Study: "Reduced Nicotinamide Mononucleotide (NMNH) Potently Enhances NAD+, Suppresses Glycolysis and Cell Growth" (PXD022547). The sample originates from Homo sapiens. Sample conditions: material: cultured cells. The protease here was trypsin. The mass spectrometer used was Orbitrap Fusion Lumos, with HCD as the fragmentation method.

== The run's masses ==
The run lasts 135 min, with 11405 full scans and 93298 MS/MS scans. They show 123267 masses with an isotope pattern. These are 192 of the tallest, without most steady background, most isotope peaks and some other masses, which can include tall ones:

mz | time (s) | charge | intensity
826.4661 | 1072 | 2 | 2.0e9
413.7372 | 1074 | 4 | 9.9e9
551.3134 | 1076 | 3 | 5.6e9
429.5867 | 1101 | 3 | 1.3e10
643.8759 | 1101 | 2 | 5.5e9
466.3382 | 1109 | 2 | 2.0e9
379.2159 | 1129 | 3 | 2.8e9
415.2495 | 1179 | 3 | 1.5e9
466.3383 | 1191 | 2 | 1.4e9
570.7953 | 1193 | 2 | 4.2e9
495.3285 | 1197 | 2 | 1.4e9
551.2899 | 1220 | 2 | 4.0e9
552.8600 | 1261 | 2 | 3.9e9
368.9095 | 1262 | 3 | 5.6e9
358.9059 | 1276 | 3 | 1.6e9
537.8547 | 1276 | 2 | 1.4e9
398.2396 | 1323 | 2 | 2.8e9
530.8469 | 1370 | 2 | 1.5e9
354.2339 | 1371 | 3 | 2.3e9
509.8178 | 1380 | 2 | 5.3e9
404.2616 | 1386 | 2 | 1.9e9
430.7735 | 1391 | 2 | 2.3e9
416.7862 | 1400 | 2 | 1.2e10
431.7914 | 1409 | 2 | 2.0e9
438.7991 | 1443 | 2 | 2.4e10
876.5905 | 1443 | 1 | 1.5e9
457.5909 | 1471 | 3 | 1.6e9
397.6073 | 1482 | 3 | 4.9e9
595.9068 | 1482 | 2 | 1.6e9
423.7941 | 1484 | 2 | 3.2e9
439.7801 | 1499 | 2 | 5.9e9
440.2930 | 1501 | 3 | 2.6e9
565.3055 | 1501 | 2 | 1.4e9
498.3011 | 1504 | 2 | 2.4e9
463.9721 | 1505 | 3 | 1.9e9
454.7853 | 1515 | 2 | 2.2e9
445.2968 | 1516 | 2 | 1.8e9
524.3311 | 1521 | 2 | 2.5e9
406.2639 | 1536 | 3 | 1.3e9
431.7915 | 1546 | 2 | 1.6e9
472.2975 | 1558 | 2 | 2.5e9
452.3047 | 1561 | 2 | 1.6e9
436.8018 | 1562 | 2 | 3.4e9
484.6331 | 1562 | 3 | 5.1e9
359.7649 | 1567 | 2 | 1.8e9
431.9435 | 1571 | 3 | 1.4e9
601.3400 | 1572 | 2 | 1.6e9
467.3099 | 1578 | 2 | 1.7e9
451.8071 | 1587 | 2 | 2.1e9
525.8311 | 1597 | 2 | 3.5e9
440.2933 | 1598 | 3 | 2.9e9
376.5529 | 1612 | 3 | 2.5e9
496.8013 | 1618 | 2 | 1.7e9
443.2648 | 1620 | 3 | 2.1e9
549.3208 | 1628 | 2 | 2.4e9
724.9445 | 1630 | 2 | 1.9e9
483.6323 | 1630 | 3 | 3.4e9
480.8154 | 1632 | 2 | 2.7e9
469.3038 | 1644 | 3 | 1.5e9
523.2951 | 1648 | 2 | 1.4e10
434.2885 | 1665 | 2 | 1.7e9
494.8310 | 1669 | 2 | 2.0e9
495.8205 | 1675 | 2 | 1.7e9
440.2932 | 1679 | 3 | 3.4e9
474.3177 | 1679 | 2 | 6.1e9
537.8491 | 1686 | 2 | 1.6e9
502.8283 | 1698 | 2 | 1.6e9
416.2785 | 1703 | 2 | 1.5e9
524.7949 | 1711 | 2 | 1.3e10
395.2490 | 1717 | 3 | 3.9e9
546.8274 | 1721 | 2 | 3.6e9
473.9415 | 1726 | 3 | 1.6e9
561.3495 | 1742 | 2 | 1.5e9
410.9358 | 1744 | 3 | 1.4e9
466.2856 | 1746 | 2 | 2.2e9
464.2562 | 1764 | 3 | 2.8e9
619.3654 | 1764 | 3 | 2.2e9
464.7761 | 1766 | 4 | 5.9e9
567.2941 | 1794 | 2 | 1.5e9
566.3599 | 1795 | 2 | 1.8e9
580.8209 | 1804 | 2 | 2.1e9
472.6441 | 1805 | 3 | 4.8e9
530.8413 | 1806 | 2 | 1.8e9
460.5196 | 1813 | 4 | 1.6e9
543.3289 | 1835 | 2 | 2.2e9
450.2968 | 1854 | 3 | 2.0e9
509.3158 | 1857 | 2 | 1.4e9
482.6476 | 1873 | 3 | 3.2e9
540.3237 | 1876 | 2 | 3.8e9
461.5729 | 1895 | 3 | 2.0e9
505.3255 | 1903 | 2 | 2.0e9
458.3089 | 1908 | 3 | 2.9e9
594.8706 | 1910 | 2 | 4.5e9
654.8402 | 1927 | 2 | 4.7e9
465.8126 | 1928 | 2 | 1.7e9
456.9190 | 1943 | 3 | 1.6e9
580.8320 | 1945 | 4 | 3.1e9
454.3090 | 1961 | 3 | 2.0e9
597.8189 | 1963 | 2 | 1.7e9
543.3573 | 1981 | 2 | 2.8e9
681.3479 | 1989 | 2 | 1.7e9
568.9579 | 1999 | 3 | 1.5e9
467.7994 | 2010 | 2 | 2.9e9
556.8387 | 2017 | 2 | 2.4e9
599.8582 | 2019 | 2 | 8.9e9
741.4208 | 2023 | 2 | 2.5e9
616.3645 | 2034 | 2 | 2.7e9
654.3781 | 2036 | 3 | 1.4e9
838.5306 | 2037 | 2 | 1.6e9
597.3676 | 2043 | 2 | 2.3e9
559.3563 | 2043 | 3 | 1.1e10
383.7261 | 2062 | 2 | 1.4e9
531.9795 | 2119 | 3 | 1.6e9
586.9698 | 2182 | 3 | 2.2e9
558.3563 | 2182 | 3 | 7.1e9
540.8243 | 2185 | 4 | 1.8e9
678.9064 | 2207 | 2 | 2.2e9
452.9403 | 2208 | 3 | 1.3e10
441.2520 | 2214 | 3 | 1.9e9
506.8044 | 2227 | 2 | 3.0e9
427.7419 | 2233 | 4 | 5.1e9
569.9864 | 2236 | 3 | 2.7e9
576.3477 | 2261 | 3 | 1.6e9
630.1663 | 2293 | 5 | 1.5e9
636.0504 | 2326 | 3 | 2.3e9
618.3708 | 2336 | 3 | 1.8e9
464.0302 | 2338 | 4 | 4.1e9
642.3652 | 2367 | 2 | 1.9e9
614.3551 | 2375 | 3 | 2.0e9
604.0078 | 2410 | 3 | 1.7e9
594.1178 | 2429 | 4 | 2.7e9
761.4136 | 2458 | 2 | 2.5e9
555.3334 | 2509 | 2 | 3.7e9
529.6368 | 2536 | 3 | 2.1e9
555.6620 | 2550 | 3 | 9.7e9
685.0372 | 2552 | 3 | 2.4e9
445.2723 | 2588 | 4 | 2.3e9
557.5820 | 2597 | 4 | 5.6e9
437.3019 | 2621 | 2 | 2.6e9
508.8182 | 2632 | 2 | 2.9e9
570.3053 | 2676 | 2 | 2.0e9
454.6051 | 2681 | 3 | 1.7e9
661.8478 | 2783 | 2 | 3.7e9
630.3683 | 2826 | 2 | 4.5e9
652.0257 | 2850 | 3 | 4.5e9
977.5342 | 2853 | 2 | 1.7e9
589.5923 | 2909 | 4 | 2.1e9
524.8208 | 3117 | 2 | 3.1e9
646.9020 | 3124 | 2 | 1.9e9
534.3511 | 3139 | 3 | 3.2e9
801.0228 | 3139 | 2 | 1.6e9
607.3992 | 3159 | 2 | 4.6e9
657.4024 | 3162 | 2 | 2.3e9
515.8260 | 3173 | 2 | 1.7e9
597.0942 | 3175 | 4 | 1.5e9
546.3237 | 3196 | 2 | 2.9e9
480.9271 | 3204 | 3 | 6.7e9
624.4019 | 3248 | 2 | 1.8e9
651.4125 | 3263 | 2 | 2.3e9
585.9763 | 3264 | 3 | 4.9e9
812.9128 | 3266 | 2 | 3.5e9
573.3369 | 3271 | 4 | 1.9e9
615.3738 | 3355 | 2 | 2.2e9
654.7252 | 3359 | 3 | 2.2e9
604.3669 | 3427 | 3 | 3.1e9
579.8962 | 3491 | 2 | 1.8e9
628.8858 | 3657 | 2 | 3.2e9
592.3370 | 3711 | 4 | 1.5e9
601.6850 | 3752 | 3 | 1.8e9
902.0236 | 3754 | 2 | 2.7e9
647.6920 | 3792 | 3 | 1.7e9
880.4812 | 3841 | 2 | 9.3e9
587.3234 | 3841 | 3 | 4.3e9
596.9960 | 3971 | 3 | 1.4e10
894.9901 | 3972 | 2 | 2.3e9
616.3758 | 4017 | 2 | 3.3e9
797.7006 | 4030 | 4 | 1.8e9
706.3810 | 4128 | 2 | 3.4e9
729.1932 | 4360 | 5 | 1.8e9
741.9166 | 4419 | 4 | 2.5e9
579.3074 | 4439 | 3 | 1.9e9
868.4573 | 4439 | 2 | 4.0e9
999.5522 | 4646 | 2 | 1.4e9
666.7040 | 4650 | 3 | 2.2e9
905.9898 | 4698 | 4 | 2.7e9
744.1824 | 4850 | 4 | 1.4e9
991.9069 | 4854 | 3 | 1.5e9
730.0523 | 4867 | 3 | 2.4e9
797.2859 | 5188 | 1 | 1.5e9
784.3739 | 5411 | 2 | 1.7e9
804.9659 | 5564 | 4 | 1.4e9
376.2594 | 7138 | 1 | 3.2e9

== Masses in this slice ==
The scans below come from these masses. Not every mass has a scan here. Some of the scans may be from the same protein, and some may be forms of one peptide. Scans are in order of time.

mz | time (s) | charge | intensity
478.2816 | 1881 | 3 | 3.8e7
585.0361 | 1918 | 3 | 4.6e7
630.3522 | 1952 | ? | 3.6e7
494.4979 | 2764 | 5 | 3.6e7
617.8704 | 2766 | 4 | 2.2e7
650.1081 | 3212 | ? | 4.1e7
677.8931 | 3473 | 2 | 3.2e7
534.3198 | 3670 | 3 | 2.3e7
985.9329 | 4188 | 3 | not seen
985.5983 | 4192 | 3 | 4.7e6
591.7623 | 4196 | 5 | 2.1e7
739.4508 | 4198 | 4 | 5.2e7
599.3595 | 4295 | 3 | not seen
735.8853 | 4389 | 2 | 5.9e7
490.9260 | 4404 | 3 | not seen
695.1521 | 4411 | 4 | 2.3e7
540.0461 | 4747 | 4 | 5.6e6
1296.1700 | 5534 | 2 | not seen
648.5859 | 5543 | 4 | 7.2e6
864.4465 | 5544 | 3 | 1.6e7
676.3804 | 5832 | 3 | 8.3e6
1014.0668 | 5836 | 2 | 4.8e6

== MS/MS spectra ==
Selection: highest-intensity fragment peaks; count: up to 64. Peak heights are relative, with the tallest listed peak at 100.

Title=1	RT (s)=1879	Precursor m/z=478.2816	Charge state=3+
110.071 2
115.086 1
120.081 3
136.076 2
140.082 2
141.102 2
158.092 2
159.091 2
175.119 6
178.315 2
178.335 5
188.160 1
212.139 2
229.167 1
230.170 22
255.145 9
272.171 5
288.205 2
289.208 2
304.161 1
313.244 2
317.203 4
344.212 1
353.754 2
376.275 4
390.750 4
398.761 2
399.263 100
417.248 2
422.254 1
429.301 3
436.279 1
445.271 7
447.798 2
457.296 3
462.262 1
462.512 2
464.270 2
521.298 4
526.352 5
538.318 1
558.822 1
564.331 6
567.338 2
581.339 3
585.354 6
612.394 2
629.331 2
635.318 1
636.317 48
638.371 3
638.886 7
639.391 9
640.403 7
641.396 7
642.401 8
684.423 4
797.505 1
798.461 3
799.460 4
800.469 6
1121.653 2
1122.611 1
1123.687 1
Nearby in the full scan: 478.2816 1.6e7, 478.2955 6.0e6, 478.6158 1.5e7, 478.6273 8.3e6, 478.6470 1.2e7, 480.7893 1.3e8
Best hit: [+229.1629]-SFGDPAK[+229.1629]PR (confident, 99%)
Peak identities: imm(F) 120.081 | y1-NH3 158.092 | y1 175.119 | tag ion 230.170 | y2-NH3 255.145 | y2 272.171 | a1 289.208 | b1 317.203 | y5-NH3 2+ 390.750 | y5 2+ 399.263 | AK[+229.1629] internal 429.301 | a2 436.279 | b2 464.270 | b3 521.298 | PAK[+229.1629] internal 526.352 | y8 2+ 558.822 | b7 2+ 581.339 | b4 636.317

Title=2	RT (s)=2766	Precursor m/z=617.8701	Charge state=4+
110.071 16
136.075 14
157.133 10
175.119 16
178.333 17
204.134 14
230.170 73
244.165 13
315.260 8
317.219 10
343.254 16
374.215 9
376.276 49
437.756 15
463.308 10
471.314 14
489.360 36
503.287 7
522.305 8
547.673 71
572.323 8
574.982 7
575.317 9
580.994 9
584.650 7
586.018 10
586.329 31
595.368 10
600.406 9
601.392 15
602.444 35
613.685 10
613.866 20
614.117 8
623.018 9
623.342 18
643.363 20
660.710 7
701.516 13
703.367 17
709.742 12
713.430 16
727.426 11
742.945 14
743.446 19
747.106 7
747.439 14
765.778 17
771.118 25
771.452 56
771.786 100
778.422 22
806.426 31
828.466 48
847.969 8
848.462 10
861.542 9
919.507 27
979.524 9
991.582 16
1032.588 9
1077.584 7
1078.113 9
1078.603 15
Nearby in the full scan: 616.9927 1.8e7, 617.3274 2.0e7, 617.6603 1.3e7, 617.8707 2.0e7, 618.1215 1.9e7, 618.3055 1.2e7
Best hit: [+229.1629]-LQLEDK[+229.1629]REHC[+57.0215]VLLK[+229.1629] (confident, 99%)
Peak identities: imm(H) 110.071 | tag ion 230.170 | a1 315.260 | b1 343.254 | y1 376.276 | b2 471.314 | y2 489.360 | y9 3+ 547.673 | y10 3+ 586.018 | y3 602.444 | b11 3+ 623.018 | b12 3+ 660.710 | y4 701.516 | b4 713.430 | b8-NH3 2+ 727.426 | b5 828.466 | y5 861.542

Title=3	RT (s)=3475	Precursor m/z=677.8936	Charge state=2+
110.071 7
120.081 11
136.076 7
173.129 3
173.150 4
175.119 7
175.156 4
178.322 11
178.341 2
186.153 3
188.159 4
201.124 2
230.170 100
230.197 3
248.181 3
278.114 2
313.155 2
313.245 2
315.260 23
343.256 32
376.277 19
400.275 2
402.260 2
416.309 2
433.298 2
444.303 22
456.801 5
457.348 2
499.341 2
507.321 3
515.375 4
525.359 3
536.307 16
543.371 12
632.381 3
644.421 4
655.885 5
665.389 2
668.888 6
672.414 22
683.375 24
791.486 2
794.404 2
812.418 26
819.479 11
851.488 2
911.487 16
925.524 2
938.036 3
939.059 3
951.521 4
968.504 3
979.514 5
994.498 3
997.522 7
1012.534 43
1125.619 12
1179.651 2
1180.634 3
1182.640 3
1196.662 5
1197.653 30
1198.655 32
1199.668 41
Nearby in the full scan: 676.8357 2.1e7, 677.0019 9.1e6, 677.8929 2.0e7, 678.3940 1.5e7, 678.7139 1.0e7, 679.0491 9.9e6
Best hit: [+229.1629]-ITVEFC[+57.0215]K[+229.1629] (confident, 99%)
Peak identities: imm(F) 120.081 | TV-CO internal 173.129 | TV internal 201.124 | tag ion 230.170 | a1 315.260 | b1 343.256 | y1 376.277 | a2 416.309 | b2 444.303 | a3 515.375 | b3-H2O 525.359 | y2 536.307 | b3 543.371 | a4 644.421 | precursor-H2O 2+ 668.888 | b4 672.414 | y3 683.375 | a5 791.486 | y4-H2O 794.404 | y4 812.418 | b5 819.479 | y5 911.487 | a6 951.521 | b6 979.514 | y6 1012.534

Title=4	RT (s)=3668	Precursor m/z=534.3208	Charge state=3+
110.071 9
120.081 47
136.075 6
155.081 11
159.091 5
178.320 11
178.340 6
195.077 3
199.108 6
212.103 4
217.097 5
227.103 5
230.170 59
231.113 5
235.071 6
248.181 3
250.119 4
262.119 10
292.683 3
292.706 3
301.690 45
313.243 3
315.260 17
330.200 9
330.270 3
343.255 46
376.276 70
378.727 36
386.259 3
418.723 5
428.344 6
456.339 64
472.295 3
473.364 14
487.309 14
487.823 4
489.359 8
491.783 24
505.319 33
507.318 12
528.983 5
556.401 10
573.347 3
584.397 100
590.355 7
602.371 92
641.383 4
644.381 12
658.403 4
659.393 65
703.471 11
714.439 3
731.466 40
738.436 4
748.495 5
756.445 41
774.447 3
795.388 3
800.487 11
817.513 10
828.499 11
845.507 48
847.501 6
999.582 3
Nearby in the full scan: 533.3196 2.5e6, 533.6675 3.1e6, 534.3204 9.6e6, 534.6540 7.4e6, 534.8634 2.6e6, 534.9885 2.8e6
Best hit: [+229.1629]-IIQFNPGPEK[+229.1629] (confident, 99%)
Peak identities: imm(F) 120.081 | PG internal 155.081 | PE-CO internal 199.108 | NP internal 212.103 | PE internal 227.103 | tag ion 230.170 | FN internal 262.119 | y3-H2O 2+ 292.683 | y3 2+ 301.690 | a1 315.260 | y4 2+ 330.200 | b1 343.255 | y1 376.276 | y5 2+ 378.727 | a2 428.344 | b2 456.339 | y2-H2O 487.309 | y2 505.319 | a3 556.401 | b3 584.397 | y3 602.371 | y4-H2O 641.383 | y4 659.393 | a4 703.471 | b4-NH3 714.439 | b4 731.466 | y5-H2O 738.436 | y5 756.445 | a5 817.513 | b5 845.507 | b7 999.582

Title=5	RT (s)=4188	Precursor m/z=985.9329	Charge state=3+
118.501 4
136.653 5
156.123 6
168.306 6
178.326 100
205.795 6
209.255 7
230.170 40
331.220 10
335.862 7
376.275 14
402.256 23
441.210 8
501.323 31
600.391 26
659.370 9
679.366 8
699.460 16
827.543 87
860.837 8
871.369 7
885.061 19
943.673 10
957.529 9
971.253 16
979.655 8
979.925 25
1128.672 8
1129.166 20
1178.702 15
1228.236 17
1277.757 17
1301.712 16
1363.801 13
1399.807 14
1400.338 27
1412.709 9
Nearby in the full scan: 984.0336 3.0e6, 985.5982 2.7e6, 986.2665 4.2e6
Best hit: [+229.1629]-TAVVVGTITDDVRVQEVPK[+229.1629]LK[+229.1629] as its M+1 isotope (fairly confident, 90%)
Peak identities: tag ion 230.170 | b1 331.220 | y1 376.275 | b2 402.256 | b3 501.323 | b4 600.391 | b5 699.460 | y10 2+ 827.543 | y11 2+ 885.061 | y4 943.673 | precursor-NH3 3+ 979.925 | y16 2+ 1128.672 | y16 2+ iso1 1129.166 | b11 1301.712

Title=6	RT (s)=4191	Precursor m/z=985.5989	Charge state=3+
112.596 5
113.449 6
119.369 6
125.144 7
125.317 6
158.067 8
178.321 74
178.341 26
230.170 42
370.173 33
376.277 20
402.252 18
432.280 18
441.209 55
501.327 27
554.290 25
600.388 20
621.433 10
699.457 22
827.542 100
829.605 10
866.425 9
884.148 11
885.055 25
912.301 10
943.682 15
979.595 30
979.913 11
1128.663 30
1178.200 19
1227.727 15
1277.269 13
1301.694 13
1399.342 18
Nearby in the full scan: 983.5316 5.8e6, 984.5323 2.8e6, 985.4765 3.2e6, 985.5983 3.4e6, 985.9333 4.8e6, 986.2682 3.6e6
Best hit: [+229.1629]-TAVVVGTITDDVRVQEVPK[+229.1629]LK[+229.1629] (fairly confident, 90%)
Peak identities: tag ion 230.170 | y1 376.277 | b2 402.252 | b3 501.327 | b4 600.388 | b5 699.457 | y10 2+ 827.542 | y3-NH3 829.605 | y11 2+ 885.055 | y4 943.682 | precursor-H2O 3+ 979.595 | precursor-NH3 3+ 979.913 | y16 2+ 1128.663 | y17 2+ 1178.200 | y18 2+ 1227.727 | y19 2+ 1277.269 | b11 1301.694

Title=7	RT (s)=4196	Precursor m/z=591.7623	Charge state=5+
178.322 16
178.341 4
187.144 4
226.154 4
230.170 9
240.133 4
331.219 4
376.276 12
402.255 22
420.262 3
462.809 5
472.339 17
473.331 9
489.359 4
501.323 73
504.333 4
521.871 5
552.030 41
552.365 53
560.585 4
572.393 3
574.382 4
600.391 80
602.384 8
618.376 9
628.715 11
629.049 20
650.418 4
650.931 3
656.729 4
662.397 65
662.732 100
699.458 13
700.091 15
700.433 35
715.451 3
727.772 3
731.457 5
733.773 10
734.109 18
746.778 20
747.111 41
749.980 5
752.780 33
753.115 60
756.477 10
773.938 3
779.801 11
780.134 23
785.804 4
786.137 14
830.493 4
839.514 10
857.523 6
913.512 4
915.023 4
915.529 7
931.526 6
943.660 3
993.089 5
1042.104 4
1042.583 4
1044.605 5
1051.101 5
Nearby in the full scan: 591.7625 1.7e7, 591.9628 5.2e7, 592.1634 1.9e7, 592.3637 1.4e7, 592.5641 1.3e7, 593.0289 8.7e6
The same neutral mass as scan 6, at another charge and at about the same time. The peaks in common include that scan's b2, b3, b4, b5 and y1.
Best hit: [+229.1629]-TAVVVGTITDDVRVQEVPK[+229.1629]LK[+229.1629] (confident, 99%)
Peak identities: tag ion 230.170 | b1 331.219 | y1 376.276 | b2 402.255 | y4 2+ 472.339 | a3 473.331 | y2 489.359 | b3 501.323 | y5 2+ 521.871 | y10 3+ 552.030 | y10 3+ iso1 552.365 | a4 572.393 | b4 600.391 | y12 3+ 628.715 | y12 3+ iso1 629.049 | y7 2+ 650.418 | y13 3+ 662.397 | y13 3+ iso1 662.732 | b5 699.458 | y14 3+ 700.091 | y15 3+ 733.773 | y15 3+ iso1 734.109 | y16 3+ 752.780 | y16 3+ iso1 753.115 | b6 756.477 | y17 3+ 785.804 | b7-H2O 839.514 | b7 857.523 | y4 943.660 | y13 2+ 993.089

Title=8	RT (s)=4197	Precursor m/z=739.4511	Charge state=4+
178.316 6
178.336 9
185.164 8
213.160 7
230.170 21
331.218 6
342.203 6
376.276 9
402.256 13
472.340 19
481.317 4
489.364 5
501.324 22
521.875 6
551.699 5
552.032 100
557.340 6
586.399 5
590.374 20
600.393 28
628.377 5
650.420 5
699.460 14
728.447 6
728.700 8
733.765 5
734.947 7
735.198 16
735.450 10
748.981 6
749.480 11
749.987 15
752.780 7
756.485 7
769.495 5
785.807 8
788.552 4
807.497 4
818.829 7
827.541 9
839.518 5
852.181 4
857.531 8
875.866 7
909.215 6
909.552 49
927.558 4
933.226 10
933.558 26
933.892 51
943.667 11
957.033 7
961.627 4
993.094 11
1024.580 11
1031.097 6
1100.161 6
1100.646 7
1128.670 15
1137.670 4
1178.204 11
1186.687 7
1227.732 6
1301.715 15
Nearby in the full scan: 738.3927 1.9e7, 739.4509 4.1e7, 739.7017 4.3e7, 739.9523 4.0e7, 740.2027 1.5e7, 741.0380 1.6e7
The same neutral mass as scan 7, at another charge and at about the same time. The peaks in common include that scan's y4, y4 2+, y5 2+, y7 2+, y10 3+, y13 2+, y16 3+ and y17 3+.
Best hit: [+229.1629]-TAVVVGTITDDVRVQEVPK[+229.1629]LK[+229.1629] (confident, 99%)
Peak identities: tag ion 230.170 | b1 331.218 | y1 376.276 | b2 402.256 | y4 2+ 472.340 | y2 489.364 | b3 501.324 | y5 2+ 521.875 | y10 3+ 552.032 | y6 2+ 586.399 | y11 3+ 590.374 | b4 600.393 | y7 2+ 650.420 | b5 699.460 | precursor-H2O 4+ 734.947 | precursor-NH3 4+ 735.198 | precursor-NH3 4+ iso1 735.450 | y16 3+ 752.780 | b6 756.485 | y9-NH3 2+ 769.495 | y17 3+ 785.807 | y18 3+ 818.829 | y10 2+ 827.541 | b7-H2O 839.518 | b7 857.531 | y12-H2O 2+ 933.558 | y4 943.667 | b16 2+ 957.033 | y13 2+ 993.094 | y15 2+ 1100.161 | y16 2+ 1128.670 | y17 2+ 1178.204 | b10 1186.687 | y18 2+ 1227.732 | b11 1301.715

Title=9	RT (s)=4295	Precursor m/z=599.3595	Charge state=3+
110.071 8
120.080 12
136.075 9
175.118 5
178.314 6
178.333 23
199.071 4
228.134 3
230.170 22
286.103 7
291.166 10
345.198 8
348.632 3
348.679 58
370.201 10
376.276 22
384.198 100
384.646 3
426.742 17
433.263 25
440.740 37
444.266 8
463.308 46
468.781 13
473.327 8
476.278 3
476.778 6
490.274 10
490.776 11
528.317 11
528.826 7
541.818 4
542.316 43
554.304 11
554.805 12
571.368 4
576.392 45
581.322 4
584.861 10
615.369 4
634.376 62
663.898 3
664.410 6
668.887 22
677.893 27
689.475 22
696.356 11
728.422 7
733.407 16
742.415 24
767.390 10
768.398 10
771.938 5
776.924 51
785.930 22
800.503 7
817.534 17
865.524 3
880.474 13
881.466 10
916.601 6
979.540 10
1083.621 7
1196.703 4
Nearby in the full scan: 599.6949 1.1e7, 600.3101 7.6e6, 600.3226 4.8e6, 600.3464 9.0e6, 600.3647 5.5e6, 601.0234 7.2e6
Best hit: [+229.1629]-DVHDALVQIISK[+229.1629] (confident, 99%)
Peak identities: imm(H) 110.071 | VQ internal 228.134 | tag ion 230.170 | b3 2+ 291.166 | b1 345.198 | b4 2+ 348.679 | y1 376.276 | b5 2+ 384.198 | b6 2+ 440.740 | b2 444.266 | y2 463.308 | b7 2+ 490.274 | b7 2+ iso1 490.776 | b8 2+ 554.304 | b8 2+ iso1 554.805 | y3 576.392 | b3 581.322 | y4 689.475 | b4 696.356 | b5 767.390 | y5-NH3 800.503 | y5 817.534 | b6 880.474 | y6 916.601 | b7 979.540

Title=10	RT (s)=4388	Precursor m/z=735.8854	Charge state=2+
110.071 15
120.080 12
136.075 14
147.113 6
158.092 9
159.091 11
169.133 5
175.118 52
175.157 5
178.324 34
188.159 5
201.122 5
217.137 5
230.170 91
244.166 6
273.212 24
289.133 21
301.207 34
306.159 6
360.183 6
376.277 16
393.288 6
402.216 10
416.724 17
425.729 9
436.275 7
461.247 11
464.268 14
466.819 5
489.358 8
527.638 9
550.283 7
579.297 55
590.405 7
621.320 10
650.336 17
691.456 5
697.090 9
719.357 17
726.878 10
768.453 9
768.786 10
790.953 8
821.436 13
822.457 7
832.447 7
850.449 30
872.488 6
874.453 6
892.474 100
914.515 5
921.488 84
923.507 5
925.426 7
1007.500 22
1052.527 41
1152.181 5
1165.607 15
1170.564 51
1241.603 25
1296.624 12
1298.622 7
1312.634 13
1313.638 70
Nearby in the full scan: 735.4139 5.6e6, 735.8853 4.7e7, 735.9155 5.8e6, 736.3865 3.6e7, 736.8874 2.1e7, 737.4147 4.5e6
Best hit: [+229.1629]-AYDASLAMLMR (confident, 99%)
Peak identities: imm(Y) 136.075 | y1-NH3 158.092 | y1 175.118 | SL internal 201.122 | tag ion 230.170 | a1 273.212 | y2-NH3 289.133 | b1 301.207 | y2 306.159 | y3-NH3 402.216 | a2 436.275 | b2 464.268 | y4 550.283 | b3 579.297 | y5 621.320 | b4 650.336 | b5-H2O 719.357 | precursor-H2O 2+ 726.878 | y7 821.436 | a6 822.457 | b6-H2O 832.447 | b6 850.449 | y8 892.474 | b7 921.488 | y9 1007.500 | b8 1052.527 | b9 1165.607 | y10 1170.564

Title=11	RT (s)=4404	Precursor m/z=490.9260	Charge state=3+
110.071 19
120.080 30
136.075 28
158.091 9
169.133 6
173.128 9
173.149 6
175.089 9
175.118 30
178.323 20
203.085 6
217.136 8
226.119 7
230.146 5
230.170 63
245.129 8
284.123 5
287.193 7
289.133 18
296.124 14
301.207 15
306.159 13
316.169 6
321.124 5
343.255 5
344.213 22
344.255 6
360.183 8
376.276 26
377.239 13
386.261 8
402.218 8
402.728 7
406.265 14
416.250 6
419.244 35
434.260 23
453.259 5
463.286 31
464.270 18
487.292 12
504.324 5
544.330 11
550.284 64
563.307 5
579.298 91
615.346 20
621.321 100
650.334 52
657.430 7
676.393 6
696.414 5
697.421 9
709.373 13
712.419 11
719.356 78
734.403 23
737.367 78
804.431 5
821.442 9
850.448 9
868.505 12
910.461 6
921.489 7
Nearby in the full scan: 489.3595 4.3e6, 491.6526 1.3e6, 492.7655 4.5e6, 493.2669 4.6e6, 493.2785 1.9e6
The same neutral mass as scan 10, at another charge and at about the same time. The peaks in common include that scan's b4, b6, b7, y1, y2, y4, y5 and y7.
Best hit: [+229.1629]-AYDASLAMLMR (confident, 99%)
Peak identities: imm(Y) 136.075 | y1-NH3 158.091 | AM-CO internal 175.089 | y1 175.118 | AM internal 203.085 | tag ion 230.170 | y2-NH3 289.133 | b1 301.207 | y2 306.159 | LAM internal 316.169 | y3-NH3 402.218 | y3 419.244 | b2 464.270 | y4 550.284 | b3 579.298 | y5 621.321 | b4 650.334 | a5 709.373 | b5-H2O 719.356 | y6 734.403 | b5 737.367 | y7 821.442 | b6 850.448 | b7 921.489

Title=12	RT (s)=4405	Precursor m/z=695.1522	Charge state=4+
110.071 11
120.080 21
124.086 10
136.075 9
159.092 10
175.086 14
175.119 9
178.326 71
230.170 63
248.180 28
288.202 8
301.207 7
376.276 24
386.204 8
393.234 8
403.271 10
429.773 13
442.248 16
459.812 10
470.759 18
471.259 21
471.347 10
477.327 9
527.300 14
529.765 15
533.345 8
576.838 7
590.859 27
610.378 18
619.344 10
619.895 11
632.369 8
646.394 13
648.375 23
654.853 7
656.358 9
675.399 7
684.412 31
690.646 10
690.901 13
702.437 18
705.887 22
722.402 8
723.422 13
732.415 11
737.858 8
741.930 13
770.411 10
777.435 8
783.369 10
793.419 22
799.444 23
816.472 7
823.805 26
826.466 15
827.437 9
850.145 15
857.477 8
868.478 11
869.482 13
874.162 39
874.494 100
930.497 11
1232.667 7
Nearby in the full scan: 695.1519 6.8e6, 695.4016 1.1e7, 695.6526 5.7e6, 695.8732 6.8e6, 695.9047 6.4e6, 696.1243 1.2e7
Best hit: [+229.1629]-AFK[+229.1629]LFDDDETGK[+229.1629]ISFK[+229.1629] (confident, 99%)
Peak identities: imm(F) 120.080 | tag ion 230.170 | b1 301.207 | y1 376.276 | b3 2+ 403.271 | b4 2+ 459.812 | b5 2+ 533.345 | b6 2+ 590.859 | y3 610.378 | y7 2+ 619.895 | b7 2+ 648.375 | y8 2+ 684.412 | precursor-H2O 4+ 690.646 | precursor-NH3 4+ 690.901 | b8 2+ 705.887 | b13 3+ 723.422 | y9 2+ 741.930 | b9 2+ 770.411 | y14 3+ 777.435 | y10 2+ 799.444 | y15 3+ 826.466 | y12 2+ 930.497

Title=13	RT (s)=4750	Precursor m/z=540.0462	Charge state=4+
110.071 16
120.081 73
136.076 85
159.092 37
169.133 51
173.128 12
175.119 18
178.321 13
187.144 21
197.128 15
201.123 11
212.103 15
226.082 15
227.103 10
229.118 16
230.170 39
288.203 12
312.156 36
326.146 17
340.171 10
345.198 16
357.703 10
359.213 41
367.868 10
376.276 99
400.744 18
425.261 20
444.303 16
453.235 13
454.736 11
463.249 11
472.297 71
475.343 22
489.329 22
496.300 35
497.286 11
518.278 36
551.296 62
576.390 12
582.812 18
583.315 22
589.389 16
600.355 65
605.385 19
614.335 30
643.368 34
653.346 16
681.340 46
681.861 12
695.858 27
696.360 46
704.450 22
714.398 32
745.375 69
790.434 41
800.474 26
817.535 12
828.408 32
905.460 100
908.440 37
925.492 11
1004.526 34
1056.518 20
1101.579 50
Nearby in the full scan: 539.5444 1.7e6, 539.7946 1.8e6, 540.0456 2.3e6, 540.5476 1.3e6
Best hit: [+229.1629]-EIQNQTLPVDFFAHLR (confident, 99%)
Peak identities: imm(H) 110.071 | imm(F) 120.081 | y1 175.119 | tag ion 230.170 | y2 288.203 | PVD internal 312.156 | b1 359.213 | y9 3+ 367.868 | y3 425.261 | a2 444.303 | y7 2+ 453.235 | b2 472.297 | y4 496.300 | y9 2+ 551.296 | b3 600.355 | y5 643.368 | b4 714.398 | y6 790.434 | y7 905.460 | b6-H2O 925.492 | y8 1004.526 | y9 1101.579

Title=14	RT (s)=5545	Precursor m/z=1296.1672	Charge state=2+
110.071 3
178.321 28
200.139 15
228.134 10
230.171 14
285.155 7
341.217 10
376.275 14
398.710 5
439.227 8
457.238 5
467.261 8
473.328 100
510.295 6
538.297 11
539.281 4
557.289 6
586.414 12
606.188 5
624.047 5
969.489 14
Best hit: NLITDIC[+57.0215]TEQC[+57.0215]TLSDQLLPK[+229.1629] (fairly confident, 90%)
Peak identities: a2 200.139 | b2 228.134 | tag ion 230.171 | b3 341.217 | y1 376.275 | y2 473.328 | b5-H2O 539.281 | b5 557.289 | y3 586.414

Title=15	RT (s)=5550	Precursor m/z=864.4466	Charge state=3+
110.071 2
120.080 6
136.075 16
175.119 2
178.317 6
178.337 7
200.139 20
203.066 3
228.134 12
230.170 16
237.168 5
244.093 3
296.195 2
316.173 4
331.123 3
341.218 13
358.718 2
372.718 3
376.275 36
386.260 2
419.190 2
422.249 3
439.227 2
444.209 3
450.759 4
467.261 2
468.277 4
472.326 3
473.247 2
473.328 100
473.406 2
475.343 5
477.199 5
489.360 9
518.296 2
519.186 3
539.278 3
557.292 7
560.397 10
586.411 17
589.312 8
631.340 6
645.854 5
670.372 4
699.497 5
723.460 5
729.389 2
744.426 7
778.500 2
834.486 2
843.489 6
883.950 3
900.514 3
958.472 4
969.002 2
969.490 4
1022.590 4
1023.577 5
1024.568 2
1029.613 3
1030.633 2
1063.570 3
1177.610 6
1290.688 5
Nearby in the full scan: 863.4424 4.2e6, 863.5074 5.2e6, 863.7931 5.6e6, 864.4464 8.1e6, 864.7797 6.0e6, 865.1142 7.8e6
Same neutral mass as scan 14, at another charge and at about the same time. Recurring here: scan 14's b2, b3, b5, y1, y2 and y3.
Best hit: NLITDIC[+57.0215]TEQC[+57.0215]TLSDQLLPK[+229.1629] (fairly confident, 90%)
Peak identities: a2 200.139 | SD internal 203.066 | b2 228.134 | tag ion 230.170 | y2 2+ 237.168 | DQ internal 244.093 | SDQ internal 331.123 | b3 341.218 | y1 376.275 | LSDQ internal 444.209 | y2 473.328 | C[+57.0215]TEQ internal 519.186 | b5-H2O 539.278 | b5 557.292 | y3 586.411 | b6 670.372 | y4 699.497 | y7 1029.613

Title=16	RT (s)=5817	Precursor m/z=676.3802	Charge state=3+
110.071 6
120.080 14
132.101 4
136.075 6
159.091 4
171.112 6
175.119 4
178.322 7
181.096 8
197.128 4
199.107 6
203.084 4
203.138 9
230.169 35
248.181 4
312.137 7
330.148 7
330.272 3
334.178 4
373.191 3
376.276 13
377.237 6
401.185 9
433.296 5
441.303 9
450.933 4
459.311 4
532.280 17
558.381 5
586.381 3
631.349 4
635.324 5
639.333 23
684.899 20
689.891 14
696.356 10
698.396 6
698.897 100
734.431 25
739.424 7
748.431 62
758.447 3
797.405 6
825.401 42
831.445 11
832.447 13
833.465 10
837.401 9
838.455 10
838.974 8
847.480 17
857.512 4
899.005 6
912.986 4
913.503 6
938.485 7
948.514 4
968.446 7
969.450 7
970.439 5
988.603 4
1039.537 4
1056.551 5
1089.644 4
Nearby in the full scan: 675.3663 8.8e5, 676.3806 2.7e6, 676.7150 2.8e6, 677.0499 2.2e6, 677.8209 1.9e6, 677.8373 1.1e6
Best hit: [+229.1629]-FFDGELTK[+229.1629]VPTMAL (confident, 99%)
Peak identities: imm(F) 120.080 | y1 132.101 | PT-CO internal 171.112 | PT-H2O internal 181.096 | VP internal 197.128 | PT internal 199.107 | MA internal 203.084 | y2 203.138 | tag ion 230.169 | PTM-H2O internal 312.137 | PTM internal 330.148 | y3 334.178 | b1 377.237 | PTMA internal 401.185 | TK[+229.1629]-H2O internal 441.303 | TK[+229.1629] internal 459.311 | y5 532.280 | TK[+229.1629]V internal 558.381 | y6 631.349 | b3 639.333 | b8-H2O 2+ 689.891 | b4 696.356 | b8 2+ 698.897 | b9-H2O 2+ 739.424 | b9 2+ 748.431 | a5 797.405 | b5 825.401 | b11-NH3 2+ 838.974 | b11 2+ 847.480 | b12 2+ 912.986 | b6 938.485 | b13 2+ 948.514 | y7 988.603 | b7 1039.537 | y8 1089.644

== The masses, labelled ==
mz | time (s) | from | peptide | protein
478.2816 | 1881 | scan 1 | [+229.1629]-SFGDPAK[+229.1629]PR | RBM19
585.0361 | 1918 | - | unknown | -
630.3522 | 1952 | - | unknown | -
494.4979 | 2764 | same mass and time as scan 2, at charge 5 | [+229.1629]-LQLEDK[+229.1629]REHC[+57.0215]VLLK[+229.1629] | MTRR
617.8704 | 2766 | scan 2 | [+229.1629]-LQLEDK[+229.1629]REHC[+57.0215]VLLK[+229.1629] | MTRR
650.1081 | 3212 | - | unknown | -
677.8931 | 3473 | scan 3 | [+229.1629]-ITVEFC[+57.0215]K[+229.1629] | RBM19
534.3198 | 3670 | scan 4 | [+229.1629]-IIQFNPGPEK[+229.1629] | GNPDA1
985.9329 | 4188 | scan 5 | [+229.1629]-TAVVVGTITDDVRVQEVPK[+229.1629]LK[+229.1629] as its M+1 isotope | RPL18
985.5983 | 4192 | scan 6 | [+229.1629]-TAVVVGTITDDVRVQEVPK[+229.1629]LK[+229.1629] | RPL18
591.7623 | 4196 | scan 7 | [+229.1629]-TAVVVGTITDDVRVQEVPK[+229.1629]LK[+229.1629] | RPL18
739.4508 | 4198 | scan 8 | [+229.1629]-TAVVVGTITDDVRVQEVPK[+229.1629]LK[+229.1629] | RPL18
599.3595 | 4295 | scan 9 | [+229.1629]-DVHDALVQIISK[+229.1629] | MTRR
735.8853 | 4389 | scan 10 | [+229.1629]-AYDASLAMLMR | EIF2B3
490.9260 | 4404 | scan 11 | [+229.1629]-AYDASLAMLMR | EIF2B3
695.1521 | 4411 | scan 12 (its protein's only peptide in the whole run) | [+229.1629]-AFK[+229.1629]LFDDDETGK[+229.1629]ISFK[+229.1629] | CETN2 (rests on one peptide)
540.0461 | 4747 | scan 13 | [+229.1629]-EIQNQTLPVDFFAHLR | MTRR
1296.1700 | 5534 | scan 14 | NLITDIC[+57.0215]TEQC[+57.0215]TLSDQLLPK[+229.1629] | NCKAP1
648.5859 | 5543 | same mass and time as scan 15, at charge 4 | NLITDIC[+57.0215]TEQC[+57.0215]TLSDQLLPK[+229.1629] | NCKAP1
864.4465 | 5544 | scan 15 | NLITDIC[+57.0215]TEQC[+57.0215]TLSDQLLPK[+229.1629] | NCKAP1
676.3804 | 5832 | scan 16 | [+229.1629]-FFDGELTK[+229.1629]VPTMAL | GNPDA1
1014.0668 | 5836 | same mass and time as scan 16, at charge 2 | [+229.1629]-FFDGELTK[+229.1629]VPTMAL | GNPDA1

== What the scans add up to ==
- Scans 1 and 3: 2 peptides of Probable RNA-binding protein 19 (RBM19, Q9Y4C8). These scans cover residues 72-87 of its 960 residues.
- Scans 2, 9 and 13: 3 peptides of Methionine synthase reductase (MTRR, Q9UBK8). These scans cover residues 75-90, 331-344 and 659-670 of its 698 residues.
- Scans 4 and 16: 2 peptides of Glucosamine-6-phosphate deaminase 1 (GNPDA1, P46926). These scans cover residues 24-33 and 173-186 of its 289 residues.